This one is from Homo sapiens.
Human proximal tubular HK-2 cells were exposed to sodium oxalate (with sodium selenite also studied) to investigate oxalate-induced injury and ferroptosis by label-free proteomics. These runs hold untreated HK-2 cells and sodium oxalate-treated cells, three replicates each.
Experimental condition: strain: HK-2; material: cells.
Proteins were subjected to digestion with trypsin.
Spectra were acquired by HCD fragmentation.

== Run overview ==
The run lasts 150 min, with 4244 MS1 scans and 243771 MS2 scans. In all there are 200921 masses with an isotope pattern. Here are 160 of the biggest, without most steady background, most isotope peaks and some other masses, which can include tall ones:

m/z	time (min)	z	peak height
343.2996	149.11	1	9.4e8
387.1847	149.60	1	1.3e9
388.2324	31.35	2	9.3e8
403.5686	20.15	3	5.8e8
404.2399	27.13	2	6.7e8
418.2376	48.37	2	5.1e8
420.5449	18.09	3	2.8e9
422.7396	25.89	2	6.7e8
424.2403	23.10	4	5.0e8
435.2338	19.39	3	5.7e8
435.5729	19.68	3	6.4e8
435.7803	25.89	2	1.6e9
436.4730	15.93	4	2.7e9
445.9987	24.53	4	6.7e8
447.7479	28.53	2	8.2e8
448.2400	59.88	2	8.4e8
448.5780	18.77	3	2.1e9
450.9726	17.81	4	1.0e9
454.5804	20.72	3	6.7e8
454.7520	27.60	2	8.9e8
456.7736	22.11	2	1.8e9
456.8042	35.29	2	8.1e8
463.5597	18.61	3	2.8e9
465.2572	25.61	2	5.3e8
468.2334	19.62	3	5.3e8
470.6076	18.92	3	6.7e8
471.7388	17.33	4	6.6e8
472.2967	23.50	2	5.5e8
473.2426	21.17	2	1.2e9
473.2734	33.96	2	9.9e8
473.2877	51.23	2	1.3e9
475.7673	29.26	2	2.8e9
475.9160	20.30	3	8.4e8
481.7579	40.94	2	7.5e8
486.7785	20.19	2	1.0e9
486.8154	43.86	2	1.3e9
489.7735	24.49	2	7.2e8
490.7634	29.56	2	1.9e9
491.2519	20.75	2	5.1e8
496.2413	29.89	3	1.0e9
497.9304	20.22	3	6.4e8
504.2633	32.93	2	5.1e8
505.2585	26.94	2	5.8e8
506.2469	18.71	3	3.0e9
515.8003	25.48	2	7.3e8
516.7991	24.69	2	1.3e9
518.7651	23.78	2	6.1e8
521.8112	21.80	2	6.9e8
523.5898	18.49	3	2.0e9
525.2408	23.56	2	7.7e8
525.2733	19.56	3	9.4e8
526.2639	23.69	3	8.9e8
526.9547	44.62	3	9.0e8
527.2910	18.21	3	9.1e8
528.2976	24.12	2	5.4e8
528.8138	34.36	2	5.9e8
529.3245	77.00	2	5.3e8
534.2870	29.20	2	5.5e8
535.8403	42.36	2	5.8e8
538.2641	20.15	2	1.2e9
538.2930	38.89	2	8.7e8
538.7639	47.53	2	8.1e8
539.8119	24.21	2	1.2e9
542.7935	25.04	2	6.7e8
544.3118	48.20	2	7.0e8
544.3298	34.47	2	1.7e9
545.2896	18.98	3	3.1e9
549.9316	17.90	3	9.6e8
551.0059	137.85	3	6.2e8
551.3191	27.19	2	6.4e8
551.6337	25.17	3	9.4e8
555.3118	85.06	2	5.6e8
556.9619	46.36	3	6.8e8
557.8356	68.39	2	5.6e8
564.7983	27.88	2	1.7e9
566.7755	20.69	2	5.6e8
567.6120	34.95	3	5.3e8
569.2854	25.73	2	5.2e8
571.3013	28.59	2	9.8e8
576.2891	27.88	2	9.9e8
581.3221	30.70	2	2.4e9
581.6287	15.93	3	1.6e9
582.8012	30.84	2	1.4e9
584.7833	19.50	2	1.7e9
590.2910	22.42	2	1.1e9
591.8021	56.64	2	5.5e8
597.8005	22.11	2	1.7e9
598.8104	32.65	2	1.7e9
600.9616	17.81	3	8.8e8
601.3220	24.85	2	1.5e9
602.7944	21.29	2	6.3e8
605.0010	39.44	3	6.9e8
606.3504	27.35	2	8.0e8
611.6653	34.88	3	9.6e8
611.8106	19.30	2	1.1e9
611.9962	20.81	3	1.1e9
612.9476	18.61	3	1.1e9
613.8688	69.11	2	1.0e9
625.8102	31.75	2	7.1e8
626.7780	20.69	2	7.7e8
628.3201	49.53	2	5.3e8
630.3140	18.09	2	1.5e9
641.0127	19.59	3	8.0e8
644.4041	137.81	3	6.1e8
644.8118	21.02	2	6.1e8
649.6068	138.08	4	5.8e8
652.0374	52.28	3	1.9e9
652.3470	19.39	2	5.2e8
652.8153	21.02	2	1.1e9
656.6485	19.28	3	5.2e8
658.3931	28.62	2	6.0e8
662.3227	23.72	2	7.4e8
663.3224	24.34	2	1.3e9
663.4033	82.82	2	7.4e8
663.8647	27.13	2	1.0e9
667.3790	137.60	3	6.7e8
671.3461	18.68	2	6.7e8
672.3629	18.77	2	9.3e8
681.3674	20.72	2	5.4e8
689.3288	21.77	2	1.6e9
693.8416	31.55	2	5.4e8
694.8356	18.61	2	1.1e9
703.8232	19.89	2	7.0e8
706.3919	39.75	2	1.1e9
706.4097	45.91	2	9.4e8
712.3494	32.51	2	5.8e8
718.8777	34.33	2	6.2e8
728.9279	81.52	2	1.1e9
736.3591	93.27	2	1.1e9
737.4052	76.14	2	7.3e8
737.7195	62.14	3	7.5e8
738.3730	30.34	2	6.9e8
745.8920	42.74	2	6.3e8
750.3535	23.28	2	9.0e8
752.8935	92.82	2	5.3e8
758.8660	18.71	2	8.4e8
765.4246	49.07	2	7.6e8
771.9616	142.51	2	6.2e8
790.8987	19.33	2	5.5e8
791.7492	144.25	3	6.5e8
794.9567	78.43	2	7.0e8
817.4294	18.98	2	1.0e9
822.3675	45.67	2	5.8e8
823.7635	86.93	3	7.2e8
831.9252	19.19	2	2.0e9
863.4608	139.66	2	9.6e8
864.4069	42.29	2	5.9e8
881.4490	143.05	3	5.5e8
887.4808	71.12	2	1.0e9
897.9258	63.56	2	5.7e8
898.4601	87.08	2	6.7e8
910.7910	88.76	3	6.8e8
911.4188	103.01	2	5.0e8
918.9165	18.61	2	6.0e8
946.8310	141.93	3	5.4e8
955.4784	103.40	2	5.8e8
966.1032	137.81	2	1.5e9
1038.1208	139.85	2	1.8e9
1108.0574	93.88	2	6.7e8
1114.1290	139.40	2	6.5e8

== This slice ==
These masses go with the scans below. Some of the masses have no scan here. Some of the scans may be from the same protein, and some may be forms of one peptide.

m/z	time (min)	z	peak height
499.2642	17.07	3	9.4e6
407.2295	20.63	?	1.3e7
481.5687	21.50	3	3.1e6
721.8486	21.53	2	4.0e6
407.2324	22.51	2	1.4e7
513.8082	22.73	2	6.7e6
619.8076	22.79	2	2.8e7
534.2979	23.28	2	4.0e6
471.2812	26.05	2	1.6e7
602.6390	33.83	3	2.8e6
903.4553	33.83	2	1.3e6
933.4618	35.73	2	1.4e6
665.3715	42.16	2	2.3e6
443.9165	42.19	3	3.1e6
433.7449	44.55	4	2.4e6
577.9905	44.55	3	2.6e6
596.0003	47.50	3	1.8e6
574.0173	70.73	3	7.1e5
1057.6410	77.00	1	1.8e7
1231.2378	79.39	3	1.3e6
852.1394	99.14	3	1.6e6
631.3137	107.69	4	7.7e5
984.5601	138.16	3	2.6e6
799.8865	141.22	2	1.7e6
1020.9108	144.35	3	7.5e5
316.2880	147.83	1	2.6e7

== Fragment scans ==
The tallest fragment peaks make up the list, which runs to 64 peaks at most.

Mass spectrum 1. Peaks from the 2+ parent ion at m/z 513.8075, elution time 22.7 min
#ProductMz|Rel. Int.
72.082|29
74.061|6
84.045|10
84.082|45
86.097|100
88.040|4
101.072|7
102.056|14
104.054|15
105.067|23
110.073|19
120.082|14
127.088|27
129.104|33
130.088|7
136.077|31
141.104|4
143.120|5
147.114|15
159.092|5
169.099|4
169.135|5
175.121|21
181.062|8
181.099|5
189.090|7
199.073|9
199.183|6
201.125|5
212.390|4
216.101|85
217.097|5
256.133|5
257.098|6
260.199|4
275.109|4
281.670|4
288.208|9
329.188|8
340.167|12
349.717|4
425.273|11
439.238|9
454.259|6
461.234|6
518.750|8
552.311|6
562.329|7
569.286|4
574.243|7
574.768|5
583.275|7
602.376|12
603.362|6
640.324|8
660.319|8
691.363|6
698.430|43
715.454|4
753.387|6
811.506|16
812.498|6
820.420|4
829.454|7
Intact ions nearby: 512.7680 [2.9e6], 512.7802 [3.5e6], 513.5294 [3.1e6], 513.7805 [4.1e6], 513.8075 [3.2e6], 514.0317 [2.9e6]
Assigned peaks: 147.11 y1, 260.20 y2, 698.43 y6, 349.72 y6 2+, 811.51 y7, 216.10 b2, 329.19 b3, 129.10 y1-H2O, 130.09 y1-NH3, 199.07 b2-NH3, 340.17 internal-PNQ, 439.24 internal-PNQV, 72.08 imm(V), 84.05 imm(Q-NH3), 84.08 imm(K-NH3), 86.10 imm(L/I), 101.07 imm(Q)
Rank 1: SQLPNQVLK 90%

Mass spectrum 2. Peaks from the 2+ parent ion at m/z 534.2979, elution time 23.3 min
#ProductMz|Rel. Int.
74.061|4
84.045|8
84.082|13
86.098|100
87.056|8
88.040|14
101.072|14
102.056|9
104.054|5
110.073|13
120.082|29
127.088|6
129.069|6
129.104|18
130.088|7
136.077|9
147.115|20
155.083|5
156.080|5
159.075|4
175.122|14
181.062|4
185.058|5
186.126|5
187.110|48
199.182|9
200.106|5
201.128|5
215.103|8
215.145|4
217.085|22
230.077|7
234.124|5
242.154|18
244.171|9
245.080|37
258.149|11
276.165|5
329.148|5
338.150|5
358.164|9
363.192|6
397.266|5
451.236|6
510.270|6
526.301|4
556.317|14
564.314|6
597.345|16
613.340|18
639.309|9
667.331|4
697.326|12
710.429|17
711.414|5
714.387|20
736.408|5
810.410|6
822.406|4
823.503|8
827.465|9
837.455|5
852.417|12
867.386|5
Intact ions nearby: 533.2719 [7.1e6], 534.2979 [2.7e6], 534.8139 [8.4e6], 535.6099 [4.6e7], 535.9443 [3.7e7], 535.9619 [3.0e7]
Assigned peaks: 147.12 y1, 397.27 y3, 526.30 y4, 597.35 y5, 710.43 y6, 823.50 y7, 245.08 b2, 358.16 b3, 129.10 y1-H2O, 130.09 y1-NH3, 88.04 a1, 217.09 a2, 338.15 internal-AEH, 451.24 internal-LAEH, 84.05 imm(E-H2O), 84.08 imm(K-NH3), 86.10 imm(L/I), 102.06 imm(E), 110.07 imm(H)
Rank 1: DELLAEHIK 99%

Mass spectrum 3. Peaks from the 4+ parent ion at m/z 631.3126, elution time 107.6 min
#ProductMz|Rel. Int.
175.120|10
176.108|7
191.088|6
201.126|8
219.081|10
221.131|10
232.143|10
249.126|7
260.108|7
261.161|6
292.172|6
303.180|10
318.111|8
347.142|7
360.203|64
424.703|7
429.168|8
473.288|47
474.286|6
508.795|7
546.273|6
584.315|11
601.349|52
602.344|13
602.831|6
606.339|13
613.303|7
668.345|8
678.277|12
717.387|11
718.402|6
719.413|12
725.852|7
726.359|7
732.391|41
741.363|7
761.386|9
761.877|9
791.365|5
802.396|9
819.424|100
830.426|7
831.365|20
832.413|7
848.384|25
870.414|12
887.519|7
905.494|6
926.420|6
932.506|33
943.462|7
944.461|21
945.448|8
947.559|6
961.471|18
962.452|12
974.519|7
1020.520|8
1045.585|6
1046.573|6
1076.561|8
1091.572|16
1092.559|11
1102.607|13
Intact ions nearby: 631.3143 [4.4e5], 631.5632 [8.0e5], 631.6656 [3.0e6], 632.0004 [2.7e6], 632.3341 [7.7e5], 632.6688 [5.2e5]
Assigned peaks: 905.49 y8, 1020.52 y9, 1091.57 y10, 546.27 y10 2+, 602.83 y11 2+, 668.35 y12 2+, 725.85 y13 2+, 761.39 y14 2+, 613.30 b5, 741.36 b6, 870.41 b7, 726.36 y13 2+ isotope
Rank 1: ITHFNQEMADMIADSLKDDLSK 90%

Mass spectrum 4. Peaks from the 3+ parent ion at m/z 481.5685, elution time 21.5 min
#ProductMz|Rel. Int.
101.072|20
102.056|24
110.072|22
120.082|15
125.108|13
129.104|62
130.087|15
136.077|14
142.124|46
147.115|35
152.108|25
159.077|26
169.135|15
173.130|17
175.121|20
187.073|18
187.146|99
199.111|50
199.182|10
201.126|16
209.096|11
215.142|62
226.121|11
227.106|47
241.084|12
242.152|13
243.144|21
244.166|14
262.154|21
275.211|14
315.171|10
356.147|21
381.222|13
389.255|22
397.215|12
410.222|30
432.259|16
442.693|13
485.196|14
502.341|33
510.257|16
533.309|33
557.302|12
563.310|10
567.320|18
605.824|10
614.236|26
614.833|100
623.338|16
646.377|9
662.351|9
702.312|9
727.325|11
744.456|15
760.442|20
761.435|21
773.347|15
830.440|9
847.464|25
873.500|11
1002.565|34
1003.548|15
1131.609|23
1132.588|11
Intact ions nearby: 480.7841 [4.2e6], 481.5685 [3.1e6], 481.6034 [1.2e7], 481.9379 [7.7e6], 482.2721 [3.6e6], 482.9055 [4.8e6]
Assigned peaks: 175.12 y1, 262.15 y2, 702.31 y6, 773.35 y7, 187.07 b2, 442.69 y8-NH3 2+, 159.08 a2, 101.07 imm(Q), 102.06 imm(E), 110.07 imm(H)
Rank 1: DAELIQAGHMDSR 90%

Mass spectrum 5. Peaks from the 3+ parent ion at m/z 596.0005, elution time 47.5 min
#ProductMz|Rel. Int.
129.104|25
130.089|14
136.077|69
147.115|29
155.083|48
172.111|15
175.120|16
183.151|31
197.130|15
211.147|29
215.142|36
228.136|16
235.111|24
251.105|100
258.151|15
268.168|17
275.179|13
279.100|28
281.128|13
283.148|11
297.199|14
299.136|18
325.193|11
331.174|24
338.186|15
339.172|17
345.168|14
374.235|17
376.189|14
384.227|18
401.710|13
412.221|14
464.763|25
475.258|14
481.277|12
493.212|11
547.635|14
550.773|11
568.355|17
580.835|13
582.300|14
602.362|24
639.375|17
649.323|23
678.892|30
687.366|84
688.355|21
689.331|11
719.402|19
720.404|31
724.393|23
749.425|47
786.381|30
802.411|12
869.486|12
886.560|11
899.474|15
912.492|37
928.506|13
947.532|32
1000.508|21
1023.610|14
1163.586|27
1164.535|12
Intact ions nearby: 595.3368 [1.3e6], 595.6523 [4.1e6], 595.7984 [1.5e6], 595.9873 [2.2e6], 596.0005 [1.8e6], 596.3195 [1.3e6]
Assigned peaks: 175.12 y1, 1023.61 y9, 580.84 y10 2+, 678.89 y12 2+, 258.15 y2-H2O
Rank 1: SDLNPVHHDVAVLLTR 90%

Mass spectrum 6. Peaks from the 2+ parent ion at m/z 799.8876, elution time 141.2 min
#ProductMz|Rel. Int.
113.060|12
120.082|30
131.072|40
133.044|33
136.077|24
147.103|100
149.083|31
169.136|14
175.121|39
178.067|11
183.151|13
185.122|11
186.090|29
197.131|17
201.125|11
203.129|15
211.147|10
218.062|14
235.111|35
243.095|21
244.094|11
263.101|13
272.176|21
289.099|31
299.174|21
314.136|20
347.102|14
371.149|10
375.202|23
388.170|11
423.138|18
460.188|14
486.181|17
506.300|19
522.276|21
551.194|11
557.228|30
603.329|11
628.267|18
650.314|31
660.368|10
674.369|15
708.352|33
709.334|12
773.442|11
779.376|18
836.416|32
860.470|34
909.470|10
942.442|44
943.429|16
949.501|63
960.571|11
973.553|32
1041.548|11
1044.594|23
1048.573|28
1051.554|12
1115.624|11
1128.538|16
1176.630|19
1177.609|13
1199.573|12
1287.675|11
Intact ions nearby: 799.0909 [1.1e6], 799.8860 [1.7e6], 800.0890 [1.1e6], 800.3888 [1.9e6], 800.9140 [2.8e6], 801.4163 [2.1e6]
Assigned peaks: 175.12 y1, 375.20 y3, 522.28 y4, 708.35 y5, 836.42 y6, 949.50 y7, 1048.57 y8, 1176.63 y9, 263.10 b2, 423.14 b3, 551.19 b4, 235.11 a2, 388.17 internal-C(cam)QV, 120.08 imm(F), 133.04 imm(C(cam))
Rank 1: DFC(cam)QVLQWFAER 99%

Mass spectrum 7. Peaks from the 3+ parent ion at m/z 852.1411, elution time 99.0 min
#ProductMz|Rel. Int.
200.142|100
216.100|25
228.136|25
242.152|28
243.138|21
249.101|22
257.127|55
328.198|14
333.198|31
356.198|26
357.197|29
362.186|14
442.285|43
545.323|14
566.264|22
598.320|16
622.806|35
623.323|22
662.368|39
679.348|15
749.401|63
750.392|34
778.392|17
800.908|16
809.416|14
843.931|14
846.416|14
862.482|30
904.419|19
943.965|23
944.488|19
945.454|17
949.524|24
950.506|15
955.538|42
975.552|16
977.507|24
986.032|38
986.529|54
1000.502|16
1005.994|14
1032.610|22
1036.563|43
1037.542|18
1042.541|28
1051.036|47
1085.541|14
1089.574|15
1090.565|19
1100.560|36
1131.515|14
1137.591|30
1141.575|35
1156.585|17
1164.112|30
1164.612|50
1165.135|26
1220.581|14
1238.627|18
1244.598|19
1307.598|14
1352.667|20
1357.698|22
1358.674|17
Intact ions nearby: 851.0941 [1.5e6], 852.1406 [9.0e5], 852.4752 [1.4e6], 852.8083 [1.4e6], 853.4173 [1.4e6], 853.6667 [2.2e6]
Assigned peaks: 442.29 y4, 662.37 y6, 749.40 y7, 862.48 y8, 949.52 y9, 1137.59 y11, 1238.63 y12, 1352.67 y13, 986.03 y19 2+, 1164.11 y22 2+, 228.14 b2, 328.20 y3-NH3, 977.51 y19-NH3 2+, 200.14 a2, 357.20 internal-PMK, 986.53 y19 2+ isotope, 1164.61 y22 2+ isotope
Rank 1: NIPMKPPTPLLNTTSSLSGYPLGR 90%

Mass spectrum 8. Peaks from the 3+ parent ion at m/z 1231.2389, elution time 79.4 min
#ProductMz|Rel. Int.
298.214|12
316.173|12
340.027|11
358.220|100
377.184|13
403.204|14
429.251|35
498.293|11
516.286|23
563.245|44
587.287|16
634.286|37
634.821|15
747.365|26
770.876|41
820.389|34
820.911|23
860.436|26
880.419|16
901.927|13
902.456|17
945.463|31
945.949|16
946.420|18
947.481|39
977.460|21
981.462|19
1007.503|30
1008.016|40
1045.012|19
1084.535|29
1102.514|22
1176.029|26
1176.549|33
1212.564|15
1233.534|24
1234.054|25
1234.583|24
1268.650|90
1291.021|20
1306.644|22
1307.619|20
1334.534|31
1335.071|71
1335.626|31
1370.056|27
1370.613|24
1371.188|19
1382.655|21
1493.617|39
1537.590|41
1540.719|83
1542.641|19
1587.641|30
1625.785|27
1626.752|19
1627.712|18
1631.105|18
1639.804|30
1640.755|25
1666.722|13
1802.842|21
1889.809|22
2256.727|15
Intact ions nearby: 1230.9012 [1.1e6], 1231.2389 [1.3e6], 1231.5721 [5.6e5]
Assigned peaks: 377.18 y3, 563.25 y5, 634.29 y6, 747.37 y7, 860.44 y8, 947.48 y9, 1084.54 y10, 634.82 y12 2+, 1382.66 y13, 1540.72 y15, 770.88 y15 2+, 1639.80 y16, 1802.84 y17, 901.93 y17 2+, 945.46 y18 2+, 1045.01 y20 2+, 1102.51 y21 2+, 1176.03 y22 2+, 1493.62 y28 2+, 1666.72 y32 2+, 358.22 b3, 429.25 b4, 516.29 b5, 298.21 internal-LLA
Rank 1: MLLASTSSC(cam)ASDDFDQASYVGTNPSHSLLAGESDR isolated at M+2 95%

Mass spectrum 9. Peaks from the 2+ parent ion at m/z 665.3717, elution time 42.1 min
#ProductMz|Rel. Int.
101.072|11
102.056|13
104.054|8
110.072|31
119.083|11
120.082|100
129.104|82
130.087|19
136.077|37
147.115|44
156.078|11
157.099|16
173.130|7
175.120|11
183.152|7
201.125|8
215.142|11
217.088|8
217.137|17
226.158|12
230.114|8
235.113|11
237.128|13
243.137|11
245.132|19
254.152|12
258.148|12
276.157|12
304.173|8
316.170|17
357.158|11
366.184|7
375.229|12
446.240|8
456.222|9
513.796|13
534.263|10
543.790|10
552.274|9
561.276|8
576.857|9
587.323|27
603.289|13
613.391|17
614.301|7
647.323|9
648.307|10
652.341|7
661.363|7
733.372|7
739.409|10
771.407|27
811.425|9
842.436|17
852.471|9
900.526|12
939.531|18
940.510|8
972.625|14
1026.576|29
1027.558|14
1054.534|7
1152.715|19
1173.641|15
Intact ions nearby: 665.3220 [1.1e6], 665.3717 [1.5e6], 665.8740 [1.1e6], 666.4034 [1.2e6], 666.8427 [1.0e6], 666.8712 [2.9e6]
Assigned peaks: 147.12 y1, 276.16 y2, 375.23 y3, 739.41 y6, 939.53 y8, 1026.58 y9, 513.80 y9 2+, 1173.64 y10, 587.32 y10 2+, 157.10 b2, 304.17 b3, 842.44 b8, 130.09 y1-NH3, 258.15 y2-H2O, 129.10 a2, 173.13 internal-SL-CO, 201.13 internal-SL, 102.06 imm(E), 110.07 imm(H), 120.08 imm(F)
Rank 1: GVFSSLNHIVEK 99%

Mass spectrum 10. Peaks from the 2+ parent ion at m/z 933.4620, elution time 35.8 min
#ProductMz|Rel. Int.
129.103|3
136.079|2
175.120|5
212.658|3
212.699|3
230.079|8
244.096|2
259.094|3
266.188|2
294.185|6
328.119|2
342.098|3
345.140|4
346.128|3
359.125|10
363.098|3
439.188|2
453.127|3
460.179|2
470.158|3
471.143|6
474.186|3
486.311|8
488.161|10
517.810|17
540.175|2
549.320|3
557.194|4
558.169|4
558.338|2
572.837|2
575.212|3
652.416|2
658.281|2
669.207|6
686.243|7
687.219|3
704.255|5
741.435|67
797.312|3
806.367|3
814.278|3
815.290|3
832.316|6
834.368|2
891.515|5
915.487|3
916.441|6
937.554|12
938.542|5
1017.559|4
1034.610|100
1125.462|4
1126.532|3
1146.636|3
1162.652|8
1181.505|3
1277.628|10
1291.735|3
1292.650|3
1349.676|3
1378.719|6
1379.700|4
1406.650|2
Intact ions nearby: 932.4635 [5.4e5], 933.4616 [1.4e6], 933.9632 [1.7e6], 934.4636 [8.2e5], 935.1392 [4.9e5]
Assigned peaks: 175.12 y1, 486.31 y4, 741.44 y7, 937.55 y9, 1034.61 y10, 517.81 y10 2+, 1162.65 y11, 1291.74 y12, 1378.72 y13, 230.08 b2, 359.13 b3, 488.16 b4, 704.26 b6, 832.32 b7, 1125.46 b10, 1017.56 y10-NH3, 572.84 y11-H2O 2+, 342.10 b3-NH3, 470.16 b4-H2O, 471.14 b4-NH3, 557.19 b5-H2O, 558.17 b5-NH3, 686.24 b6-H2O, 687.22 b6-NH3, 814.28 b7-H2O, 815.29 b7-NH3, 244.10 internal-NE, 259.09 internal-EE, 294.19 internal-PPV, 328.12 internal-EES-H2O, 346.13 internal-EES, 474.19 internal-ESEQ
Rank 1: DNEESEQPPVPGTPTLR 99%

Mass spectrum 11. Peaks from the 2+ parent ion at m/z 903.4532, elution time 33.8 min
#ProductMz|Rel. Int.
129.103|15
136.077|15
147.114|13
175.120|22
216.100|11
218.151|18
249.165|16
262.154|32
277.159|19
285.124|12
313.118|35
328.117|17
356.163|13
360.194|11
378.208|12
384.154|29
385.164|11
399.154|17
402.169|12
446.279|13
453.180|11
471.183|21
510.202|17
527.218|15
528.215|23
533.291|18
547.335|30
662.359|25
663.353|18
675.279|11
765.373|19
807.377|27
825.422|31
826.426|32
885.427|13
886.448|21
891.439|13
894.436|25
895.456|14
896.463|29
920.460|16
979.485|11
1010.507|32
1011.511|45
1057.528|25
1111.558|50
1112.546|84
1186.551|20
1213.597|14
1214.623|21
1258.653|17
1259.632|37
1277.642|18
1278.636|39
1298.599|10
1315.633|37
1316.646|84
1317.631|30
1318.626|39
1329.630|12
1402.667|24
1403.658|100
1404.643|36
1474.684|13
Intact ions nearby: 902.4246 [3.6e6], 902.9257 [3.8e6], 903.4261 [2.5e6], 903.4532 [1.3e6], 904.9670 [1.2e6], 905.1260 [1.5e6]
Assigned peaks: 147.11 y1, 218.15 y2, 807.38 y7, 920.46 y8, 1057.53 y9, 1186.55 y10, 1315.63 y11, 765.37 y13 2+, 277.16 b2, 378.21 b3, 886.45 b7, 1329.63 b11, 129.10 y1-H2O, 1298.60 y11-NH3, 360.19 b3-H2O, 249.17 a2, 894.44 p-H2O 2+, 136.08 imm(Y)
Rank 1: LYTLEEHLSNEMQAK 99%

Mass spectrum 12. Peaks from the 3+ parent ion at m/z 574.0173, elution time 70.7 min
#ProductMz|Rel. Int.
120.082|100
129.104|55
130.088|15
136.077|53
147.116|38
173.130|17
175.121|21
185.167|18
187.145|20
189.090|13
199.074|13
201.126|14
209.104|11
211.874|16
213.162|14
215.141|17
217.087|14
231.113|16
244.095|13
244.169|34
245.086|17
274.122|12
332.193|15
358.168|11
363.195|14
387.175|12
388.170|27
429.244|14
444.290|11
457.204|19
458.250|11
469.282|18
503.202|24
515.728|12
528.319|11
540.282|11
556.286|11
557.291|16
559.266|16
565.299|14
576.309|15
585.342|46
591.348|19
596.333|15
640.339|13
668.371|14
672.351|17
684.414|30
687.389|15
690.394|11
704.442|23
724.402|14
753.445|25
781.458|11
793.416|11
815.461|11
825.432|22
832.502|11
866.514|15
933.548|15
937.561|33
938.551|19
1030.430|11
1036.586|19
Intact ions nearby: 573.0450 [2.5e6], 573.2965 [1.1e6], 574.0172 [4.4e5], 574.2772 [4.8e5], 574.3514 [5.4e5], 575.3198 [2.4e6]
Assigned peaks: 147.12 y1, 332.19 y4, 528.32 y6, 585.34 y7, 684.41 y8, 201.13 b2, 640.34 b6, 753.45 b7, 866.51 b8, 937.56 b9, 469.28 b9 2+, 129.10 y1-H2O, 130.09 y1-NH3, 173.13 a2
Rank 1: TVRPGELLAVVGPVGAGK 99%

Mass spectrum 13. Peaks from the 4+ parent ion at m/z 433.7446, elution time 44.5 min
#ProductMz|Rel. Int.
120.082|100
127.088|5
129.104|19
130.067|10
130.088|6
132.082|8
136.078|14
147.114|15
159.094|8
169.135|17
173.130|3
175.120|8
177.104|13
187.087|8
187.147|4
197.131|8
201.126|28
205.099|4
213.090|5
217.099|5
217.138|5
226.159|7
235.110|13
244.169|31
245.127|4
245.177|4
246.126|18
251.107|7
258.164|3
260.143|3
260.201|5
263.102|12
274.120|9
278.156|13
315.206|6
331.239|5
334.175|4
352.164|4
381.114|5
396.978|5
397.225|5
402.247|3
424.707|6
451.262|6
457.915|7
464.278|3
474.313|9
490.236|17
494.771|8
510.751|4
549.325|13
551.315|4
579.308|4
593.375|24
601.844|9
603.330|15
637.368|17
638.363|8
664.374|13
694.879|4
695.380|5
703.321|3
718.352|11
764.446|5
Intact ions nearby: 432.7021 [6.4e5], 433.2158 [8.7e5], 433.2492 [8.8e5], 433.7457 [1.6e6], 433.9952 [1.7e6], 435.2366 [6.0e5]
Assigned peaks: 147.11 y1, 244.17 y2, 315.21 y3, 764.45 y8, 451.26 y9 2+, 494.77 y10 2+, 551.32 y11 2+, 601.84 y12 2+, 694.88 y13 2+, 245.13 b2, 129.10 y1-H2O, 130.09 y1-NH3, 226.16 y2-H2O, 217.14 a2, 120.08 imm(F), 159.09 imm(W), 695.38 y13 2+ isotope
Rank 1: FPVWTISHAGHALAPK 99%

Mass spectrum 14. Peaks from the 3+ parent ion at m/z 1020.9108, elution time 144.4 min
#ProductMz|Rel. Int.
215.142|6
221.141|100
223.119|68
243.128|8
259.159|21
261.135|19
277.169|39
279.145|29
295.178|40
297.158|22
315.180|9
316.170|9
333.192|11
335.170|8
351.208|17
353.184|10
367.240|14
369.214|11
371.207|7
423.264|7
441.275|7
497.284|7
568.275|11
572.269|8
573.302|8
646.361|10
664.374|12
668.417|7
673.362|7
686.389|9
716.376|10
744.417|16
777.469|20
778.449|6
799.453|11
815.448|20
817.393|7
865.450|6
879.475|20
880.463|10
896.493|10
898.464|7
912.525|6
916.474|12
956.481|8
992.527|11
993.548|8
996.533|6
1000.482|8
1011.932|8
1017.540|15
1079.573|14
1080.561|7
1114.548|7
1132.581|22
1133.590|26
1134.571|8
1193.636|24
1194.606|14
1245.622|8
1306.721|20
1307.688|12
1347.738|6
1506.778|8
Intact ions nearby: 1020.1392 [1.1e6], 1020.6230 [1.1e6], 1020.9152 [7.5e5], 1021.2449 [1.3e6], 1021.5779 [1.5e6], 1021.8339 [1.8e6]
Assigned peaks: 879.48 y7, 992.53 y8, 1079.57 y9, 1194.61 y10, 1307.69 y11, 316.17 b3, 686.39 b7
Rank 1: LAMLTGVLLANGTLNASILN(deam)SLYNENLVK 35% or LAMLTGVLLAN(deam)GTLNASILNSLYNENLVK 30% or LAMLTGVLLANGTLN(deam)ASILNSLYNENLVK 5% or none of these 30%

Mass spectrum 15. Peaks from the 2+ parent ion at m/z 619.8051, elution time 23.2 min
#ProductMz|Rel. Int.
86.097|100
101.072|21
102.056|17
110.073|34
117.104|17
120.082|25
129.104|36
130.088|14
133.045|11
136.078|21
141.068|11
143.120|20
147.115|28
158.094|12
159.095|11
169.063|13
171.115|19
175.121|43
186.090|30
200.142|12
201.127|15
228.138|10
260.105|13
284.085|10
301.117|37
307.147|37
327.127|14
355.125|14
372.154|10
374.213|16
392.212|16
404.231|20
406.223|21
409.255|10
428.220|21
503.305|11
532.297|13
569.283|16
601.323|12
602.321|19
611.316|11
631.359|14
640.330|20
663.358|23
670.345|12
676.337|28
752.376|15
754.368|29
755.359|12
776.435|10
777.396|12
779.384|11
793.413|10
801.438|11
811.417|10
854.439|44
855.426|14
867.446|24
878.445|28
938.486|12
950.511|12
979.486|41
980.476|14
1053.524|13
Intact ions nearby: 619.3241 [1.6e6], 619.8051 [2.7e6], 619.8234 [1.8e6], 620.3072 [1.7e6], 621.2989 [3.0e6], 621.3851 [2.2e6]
Assigned peaks: 147.12 y1, 307.15 y2, 406.22 y3, 569.28 y4, 640.33 y5, 754.37 y6, 867.45 y7, 938.49 y8, 1053.52 y9, 186.09 b2, 301.12 b3, 372.15 b4, 129.10 y1-H2O, 130.09 y1-NH3, 169.06 b2-NH3, 284.09 b3-NH3, 355.13 b4-NH3, 158.09 a2, 86.10 imm(L/I), 133.05 imm(C(cam)), 136.08 imm(Y)
Rank 1: ANDALNAYVC(cam)K 99%

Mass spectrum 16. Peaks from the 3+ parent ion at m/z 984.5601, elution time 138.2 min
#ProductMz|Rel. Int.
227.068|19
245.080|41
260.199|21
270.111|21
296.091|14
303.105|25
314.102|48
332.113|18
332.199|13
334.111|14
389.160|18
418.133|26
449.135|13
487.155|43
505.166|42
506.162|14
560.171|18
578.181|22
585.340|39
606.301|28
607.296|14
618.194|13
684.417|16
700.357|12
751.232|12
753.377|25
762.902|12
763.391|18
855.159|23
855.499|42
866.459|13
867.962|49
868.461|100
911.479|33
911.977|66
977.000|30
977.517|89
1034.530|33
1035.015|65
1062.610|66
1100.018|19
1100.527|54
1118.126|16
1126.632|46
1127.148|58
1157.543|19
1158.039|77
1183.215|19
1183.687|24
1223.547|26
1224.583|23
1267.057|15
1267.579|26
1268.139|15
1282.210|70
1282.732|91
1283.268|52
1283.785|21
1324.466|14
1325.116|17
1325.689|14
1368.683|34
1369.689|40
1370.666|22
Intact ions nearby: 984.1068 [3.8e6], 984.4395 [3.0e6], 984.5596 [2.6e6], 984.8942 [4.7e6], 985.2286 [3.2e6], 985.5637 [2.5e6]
Compared with scan 12, this peptide measures about 1231.63 Da heavier. Shared peaks include that scan's y4, y7 and y8.
Assigned peaks: 332.20 y4, 585.34 y7, 684.42 y8, 1062.61 y22 2+, 1126.63 y23 2+, 1282.21 y26 2+, 389.16 b4, 700.36 b7, 1118.13 y23-NH3 2+, 270.11 b3-H2O
Rank 1: ASETPTLQGLSFTVRPGELLAVVGPVGAGK 60% or none of these 40%

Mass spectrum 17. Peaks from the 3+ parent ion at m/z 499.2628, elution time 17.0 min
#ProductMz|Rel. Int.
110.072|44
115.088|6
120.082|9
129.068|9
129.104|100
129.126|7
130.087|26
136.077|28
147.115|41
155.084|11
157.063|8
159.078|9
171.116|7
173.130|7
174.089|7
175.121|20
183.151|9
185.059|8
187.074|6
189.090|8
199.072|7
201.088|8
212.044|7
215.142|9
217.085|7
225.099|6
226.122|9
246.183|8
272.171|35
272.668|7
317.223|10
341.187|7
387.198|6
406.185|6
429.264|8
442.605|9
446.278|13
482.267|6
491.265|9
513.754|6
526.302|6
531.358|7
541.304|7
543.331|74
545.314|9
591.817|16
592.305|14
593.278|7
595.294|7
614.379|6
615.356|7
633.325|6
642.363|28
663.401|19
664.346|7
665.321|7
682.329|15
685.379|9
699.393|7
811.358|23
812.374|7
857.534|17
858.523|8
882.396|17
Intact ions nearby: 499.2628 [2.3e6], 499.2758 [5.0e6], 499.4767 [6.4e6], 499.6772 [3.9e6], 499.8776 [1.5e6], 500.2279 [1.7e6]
Assigned peaks: 175.12 y1, 446.28 y4, 543.33 y5, 272.17 y5 2+, 614.38 y6, 171.12 b2, 682.33 b7, 811.36 b8, 406.19 b8 2+, 882.40 b9, 526.30 y5-NH3, 593.28 b6-H2O, 226.12 internal-APG, 110.07 imm(H)
Rank 1: IGHTDSAEAAPGTIR 99%

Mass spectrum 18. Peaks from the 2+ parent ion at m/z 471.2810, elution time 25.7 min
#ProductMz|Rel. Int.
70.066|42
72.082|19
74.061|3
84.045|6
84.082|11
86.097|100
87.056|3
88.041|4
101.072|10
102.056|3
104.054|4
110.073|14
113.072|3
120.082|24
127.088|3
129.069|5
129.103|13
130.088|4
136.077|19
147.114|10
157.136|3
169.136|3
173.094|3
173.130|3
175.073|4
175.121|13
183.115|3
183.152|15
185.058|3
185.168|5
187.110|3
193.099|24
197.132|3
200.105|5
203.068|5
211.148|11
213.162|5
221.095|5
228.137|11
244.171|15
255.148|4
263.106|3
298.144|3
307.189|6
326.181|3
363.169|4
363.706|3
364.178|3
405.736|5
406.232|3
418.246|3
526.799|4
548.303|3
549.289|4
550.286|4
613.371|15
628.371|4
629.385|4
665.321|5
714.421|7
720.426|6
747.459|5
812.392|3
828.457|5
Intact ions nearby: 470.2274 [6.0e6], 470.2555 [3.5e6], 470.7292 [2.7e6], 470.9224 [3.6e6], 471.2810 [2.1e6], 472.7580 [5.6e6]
Assigned peaks: 175.12 y1, 613.37 y5, 307.19 y5 2+, 714.42 y6, 828.46 y7, 228.14 b2, 405.74 y7-H2O 2+, 70.07 imm(P), 72.08 imm(V), 74.06 imm(T), 84.05 imm(E-H2O), 86.10 imm(L/I), 87.06 imm(N), 102.06 imm(E)
Rank 1: INTPEVLR 40% or none of these 60%

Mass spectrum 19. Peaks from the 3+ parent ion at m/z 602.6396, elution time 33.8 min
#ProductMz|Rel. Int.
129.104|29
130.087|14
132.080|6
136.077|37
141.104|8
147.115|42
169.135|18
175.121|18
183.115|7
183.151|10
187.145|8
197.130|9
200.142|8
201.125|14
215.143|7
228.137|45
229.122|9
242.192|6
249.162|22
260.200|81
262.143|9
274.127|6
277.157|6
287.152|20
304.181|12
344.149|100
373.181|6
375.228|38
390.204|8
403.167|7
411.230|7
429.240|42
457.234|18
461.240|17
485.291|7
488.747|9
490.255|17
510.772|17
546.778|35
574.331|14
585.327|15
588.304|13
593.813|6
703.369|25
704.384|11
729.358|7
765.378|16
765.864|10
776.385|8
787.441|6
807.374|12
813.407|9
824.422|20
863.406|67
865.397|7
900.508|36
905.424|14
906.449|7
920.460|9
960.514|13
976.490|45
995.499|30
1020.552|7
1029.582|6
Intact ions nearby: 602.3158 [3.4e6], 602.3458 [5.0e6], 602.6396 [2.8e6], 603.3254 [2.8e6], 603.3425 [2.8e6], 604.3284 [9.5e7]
The same neutral mass as scan 11, in a different charge state and at about the same time. The peaks in common include that scan's b2, y1, y7, y8 and y13 2+.
Assigned peaks: 147.12 y1, 807.37 y7, 920.46 y8, 765.38 y13 2+, 277.16 b2, 129.10 y1-H2O, 130.09 y1-NH3, 200.14 y2-H2O, 201.13 y2-NH3, 249.16 a2, 136.08 imm(Y)
Rank 1: LYTLEEHLSNEMQAK 90%

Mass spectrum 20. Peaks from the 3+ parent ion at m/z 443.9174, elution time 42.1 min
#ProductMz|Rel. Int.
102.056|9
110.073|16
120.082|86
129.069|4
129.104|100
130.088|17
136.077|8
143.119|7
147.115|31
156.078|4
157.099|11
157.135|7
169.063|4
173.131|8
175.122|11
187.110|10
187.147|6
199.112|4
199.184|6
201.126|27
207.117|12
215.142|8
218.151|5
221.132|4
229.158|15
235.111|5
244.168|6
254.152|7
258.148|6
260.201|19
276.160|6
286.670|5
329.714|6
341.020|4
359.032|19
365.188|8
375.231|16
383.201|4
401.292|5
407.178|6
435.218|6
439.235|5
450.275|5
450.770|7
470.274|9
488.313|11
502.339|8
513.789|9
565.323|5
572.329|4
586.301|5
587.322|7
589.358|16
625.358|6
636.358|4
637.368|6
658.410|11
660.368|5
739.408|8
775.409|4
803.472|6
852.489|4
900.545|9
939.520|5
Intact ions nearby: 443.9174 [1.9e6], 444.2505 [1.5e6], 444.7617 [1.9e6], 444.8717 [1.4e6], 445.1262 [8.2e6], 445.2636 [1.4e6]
The same neutral mass as scan 9, in a different charge state and at about the same time. Recurring here: that scan's b2, y1, y2, y3, y6, y8, y9 2+ and y10 2+.
Assigned peaks: 147.12 y1, 276.16 y2, 375.23 y3, 488.31 y4, 625.36 y5, 739.41 y6, 852.49 y7, 939.52 y8, 470.27 y8 2+, 513.79 y9 2+, 587.32 y10 2+, 157.10 b2, 130.09 y1-NH3, 258.15 y2-H2O, 129.10 a2, 173.13 internal-SL-CO, 201.13 internal-SL, 207.12 internal-FS-CO, 235.11 internal-FS, 102.06 imm(E), 110.07 imm(H), 120.08 imm(F)
Rank 1: GVFSSLNHIVEK 99%

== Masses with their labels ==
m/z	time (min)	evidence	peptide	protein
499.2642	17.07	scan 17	IGHTDSAEAAPGTIR	NME4
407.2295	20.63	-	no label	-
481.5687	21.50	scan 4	DAELIQAGHMDSR	BRD8
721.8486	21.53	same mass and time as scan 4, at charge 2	DAELIQAGHMDSR	BRD8
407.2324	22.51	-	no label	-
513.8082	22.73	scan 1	SQLPNQVLK	EHD4
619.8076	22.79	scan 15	ANDALNAYVC(cam)K	INTS3
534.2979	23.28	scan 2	DELLAEHIK	INTS3
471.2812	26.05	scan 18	INTPEVLR (only a guess)	EHD4, if the peptide is right
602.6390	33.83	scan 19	LYTLEEHLSNEMQAK	ROCK2
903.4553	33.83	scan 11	LYTLEEHLSNEMQAK	ROCK2
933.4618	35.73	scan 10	DNEESEQPPVPGTPTLR	ABCC4
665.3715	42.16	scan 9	GVFSSLNHIVEK	INTS3
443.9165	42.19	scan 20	GVFSSLNHIVEK	INTS3
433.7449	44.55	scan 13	FPVWTISHAGHALAPK	LDAH
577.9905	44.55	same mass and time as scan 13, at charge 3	FPVWTISHAGHALAPK	LDAH
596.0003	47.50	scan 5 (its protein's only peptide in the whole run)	SDLNPVHHDVAVLLTR	ADAMTS12 (rests on one peptide)
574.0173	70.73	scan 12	TVRPGELLAVVGPVGAGK	ABCC4
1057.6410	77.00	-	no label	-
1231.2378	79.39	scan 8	MLLASTSSC(cam)ASDDFDQASYVGTNPSHSLLAGESDR isolated at M+2	PHLDB2
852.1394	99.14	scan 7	NIPMKPPTPLLNTTSSLSGYPLGR	PHLDB2
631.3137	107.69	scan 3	ITHFNQEMADMIADSLKDDLSK	LDAH
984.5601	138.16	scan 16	ASETPTLQGLSFTVRPGELLAVVGPVGAGK (uncertain)	ABCC4, if the peptide is right
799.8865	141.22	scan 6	DFC(cam)QVLQWFAER	EHD4
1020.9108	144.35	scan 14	LAMLTGVLLANGTLNASILN(deam)SLYNENLVK (only a guess)	BZW1, if the peptide is right
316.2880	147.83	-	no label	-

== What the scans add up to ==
- Scans 1 and 6: 2 peptides of EH domain-containing protein 4 (EHD4, Q9H223). These scans cover residues 142-150 and 173-184 of its 541 residues. Scan 18 may belong here too.
- Scans 2, 9, 15 and 20: 3 peptides of Integrator complex subunit 3 (INTS3, Q68E01). These scans cover residues 71-81, 456-467 and 885-893 of its 1043 residues.
- Scans 3 and 13: 2 peptides of Lipid droplet-associated hydrolase (LDAH, Q9H6V9). These scans cover residues 75-90 and 303-324 of its 325 residues.
- Scans 7 and 8: 2 peptides of Pleckstrin homology-like domain family B member 2 (PHLDB2, Q86SQ0). These scans cover residues 102-125 and 341-375 of its 1253 residues.
- Scans 10 and 12: 2 peptides of ATP-binding cassette sub-family C member 4 (ABCC4, O15439). These scans cover residues 434-451 and 634-650 of its 1325 residues. Scan 16 may belong here too.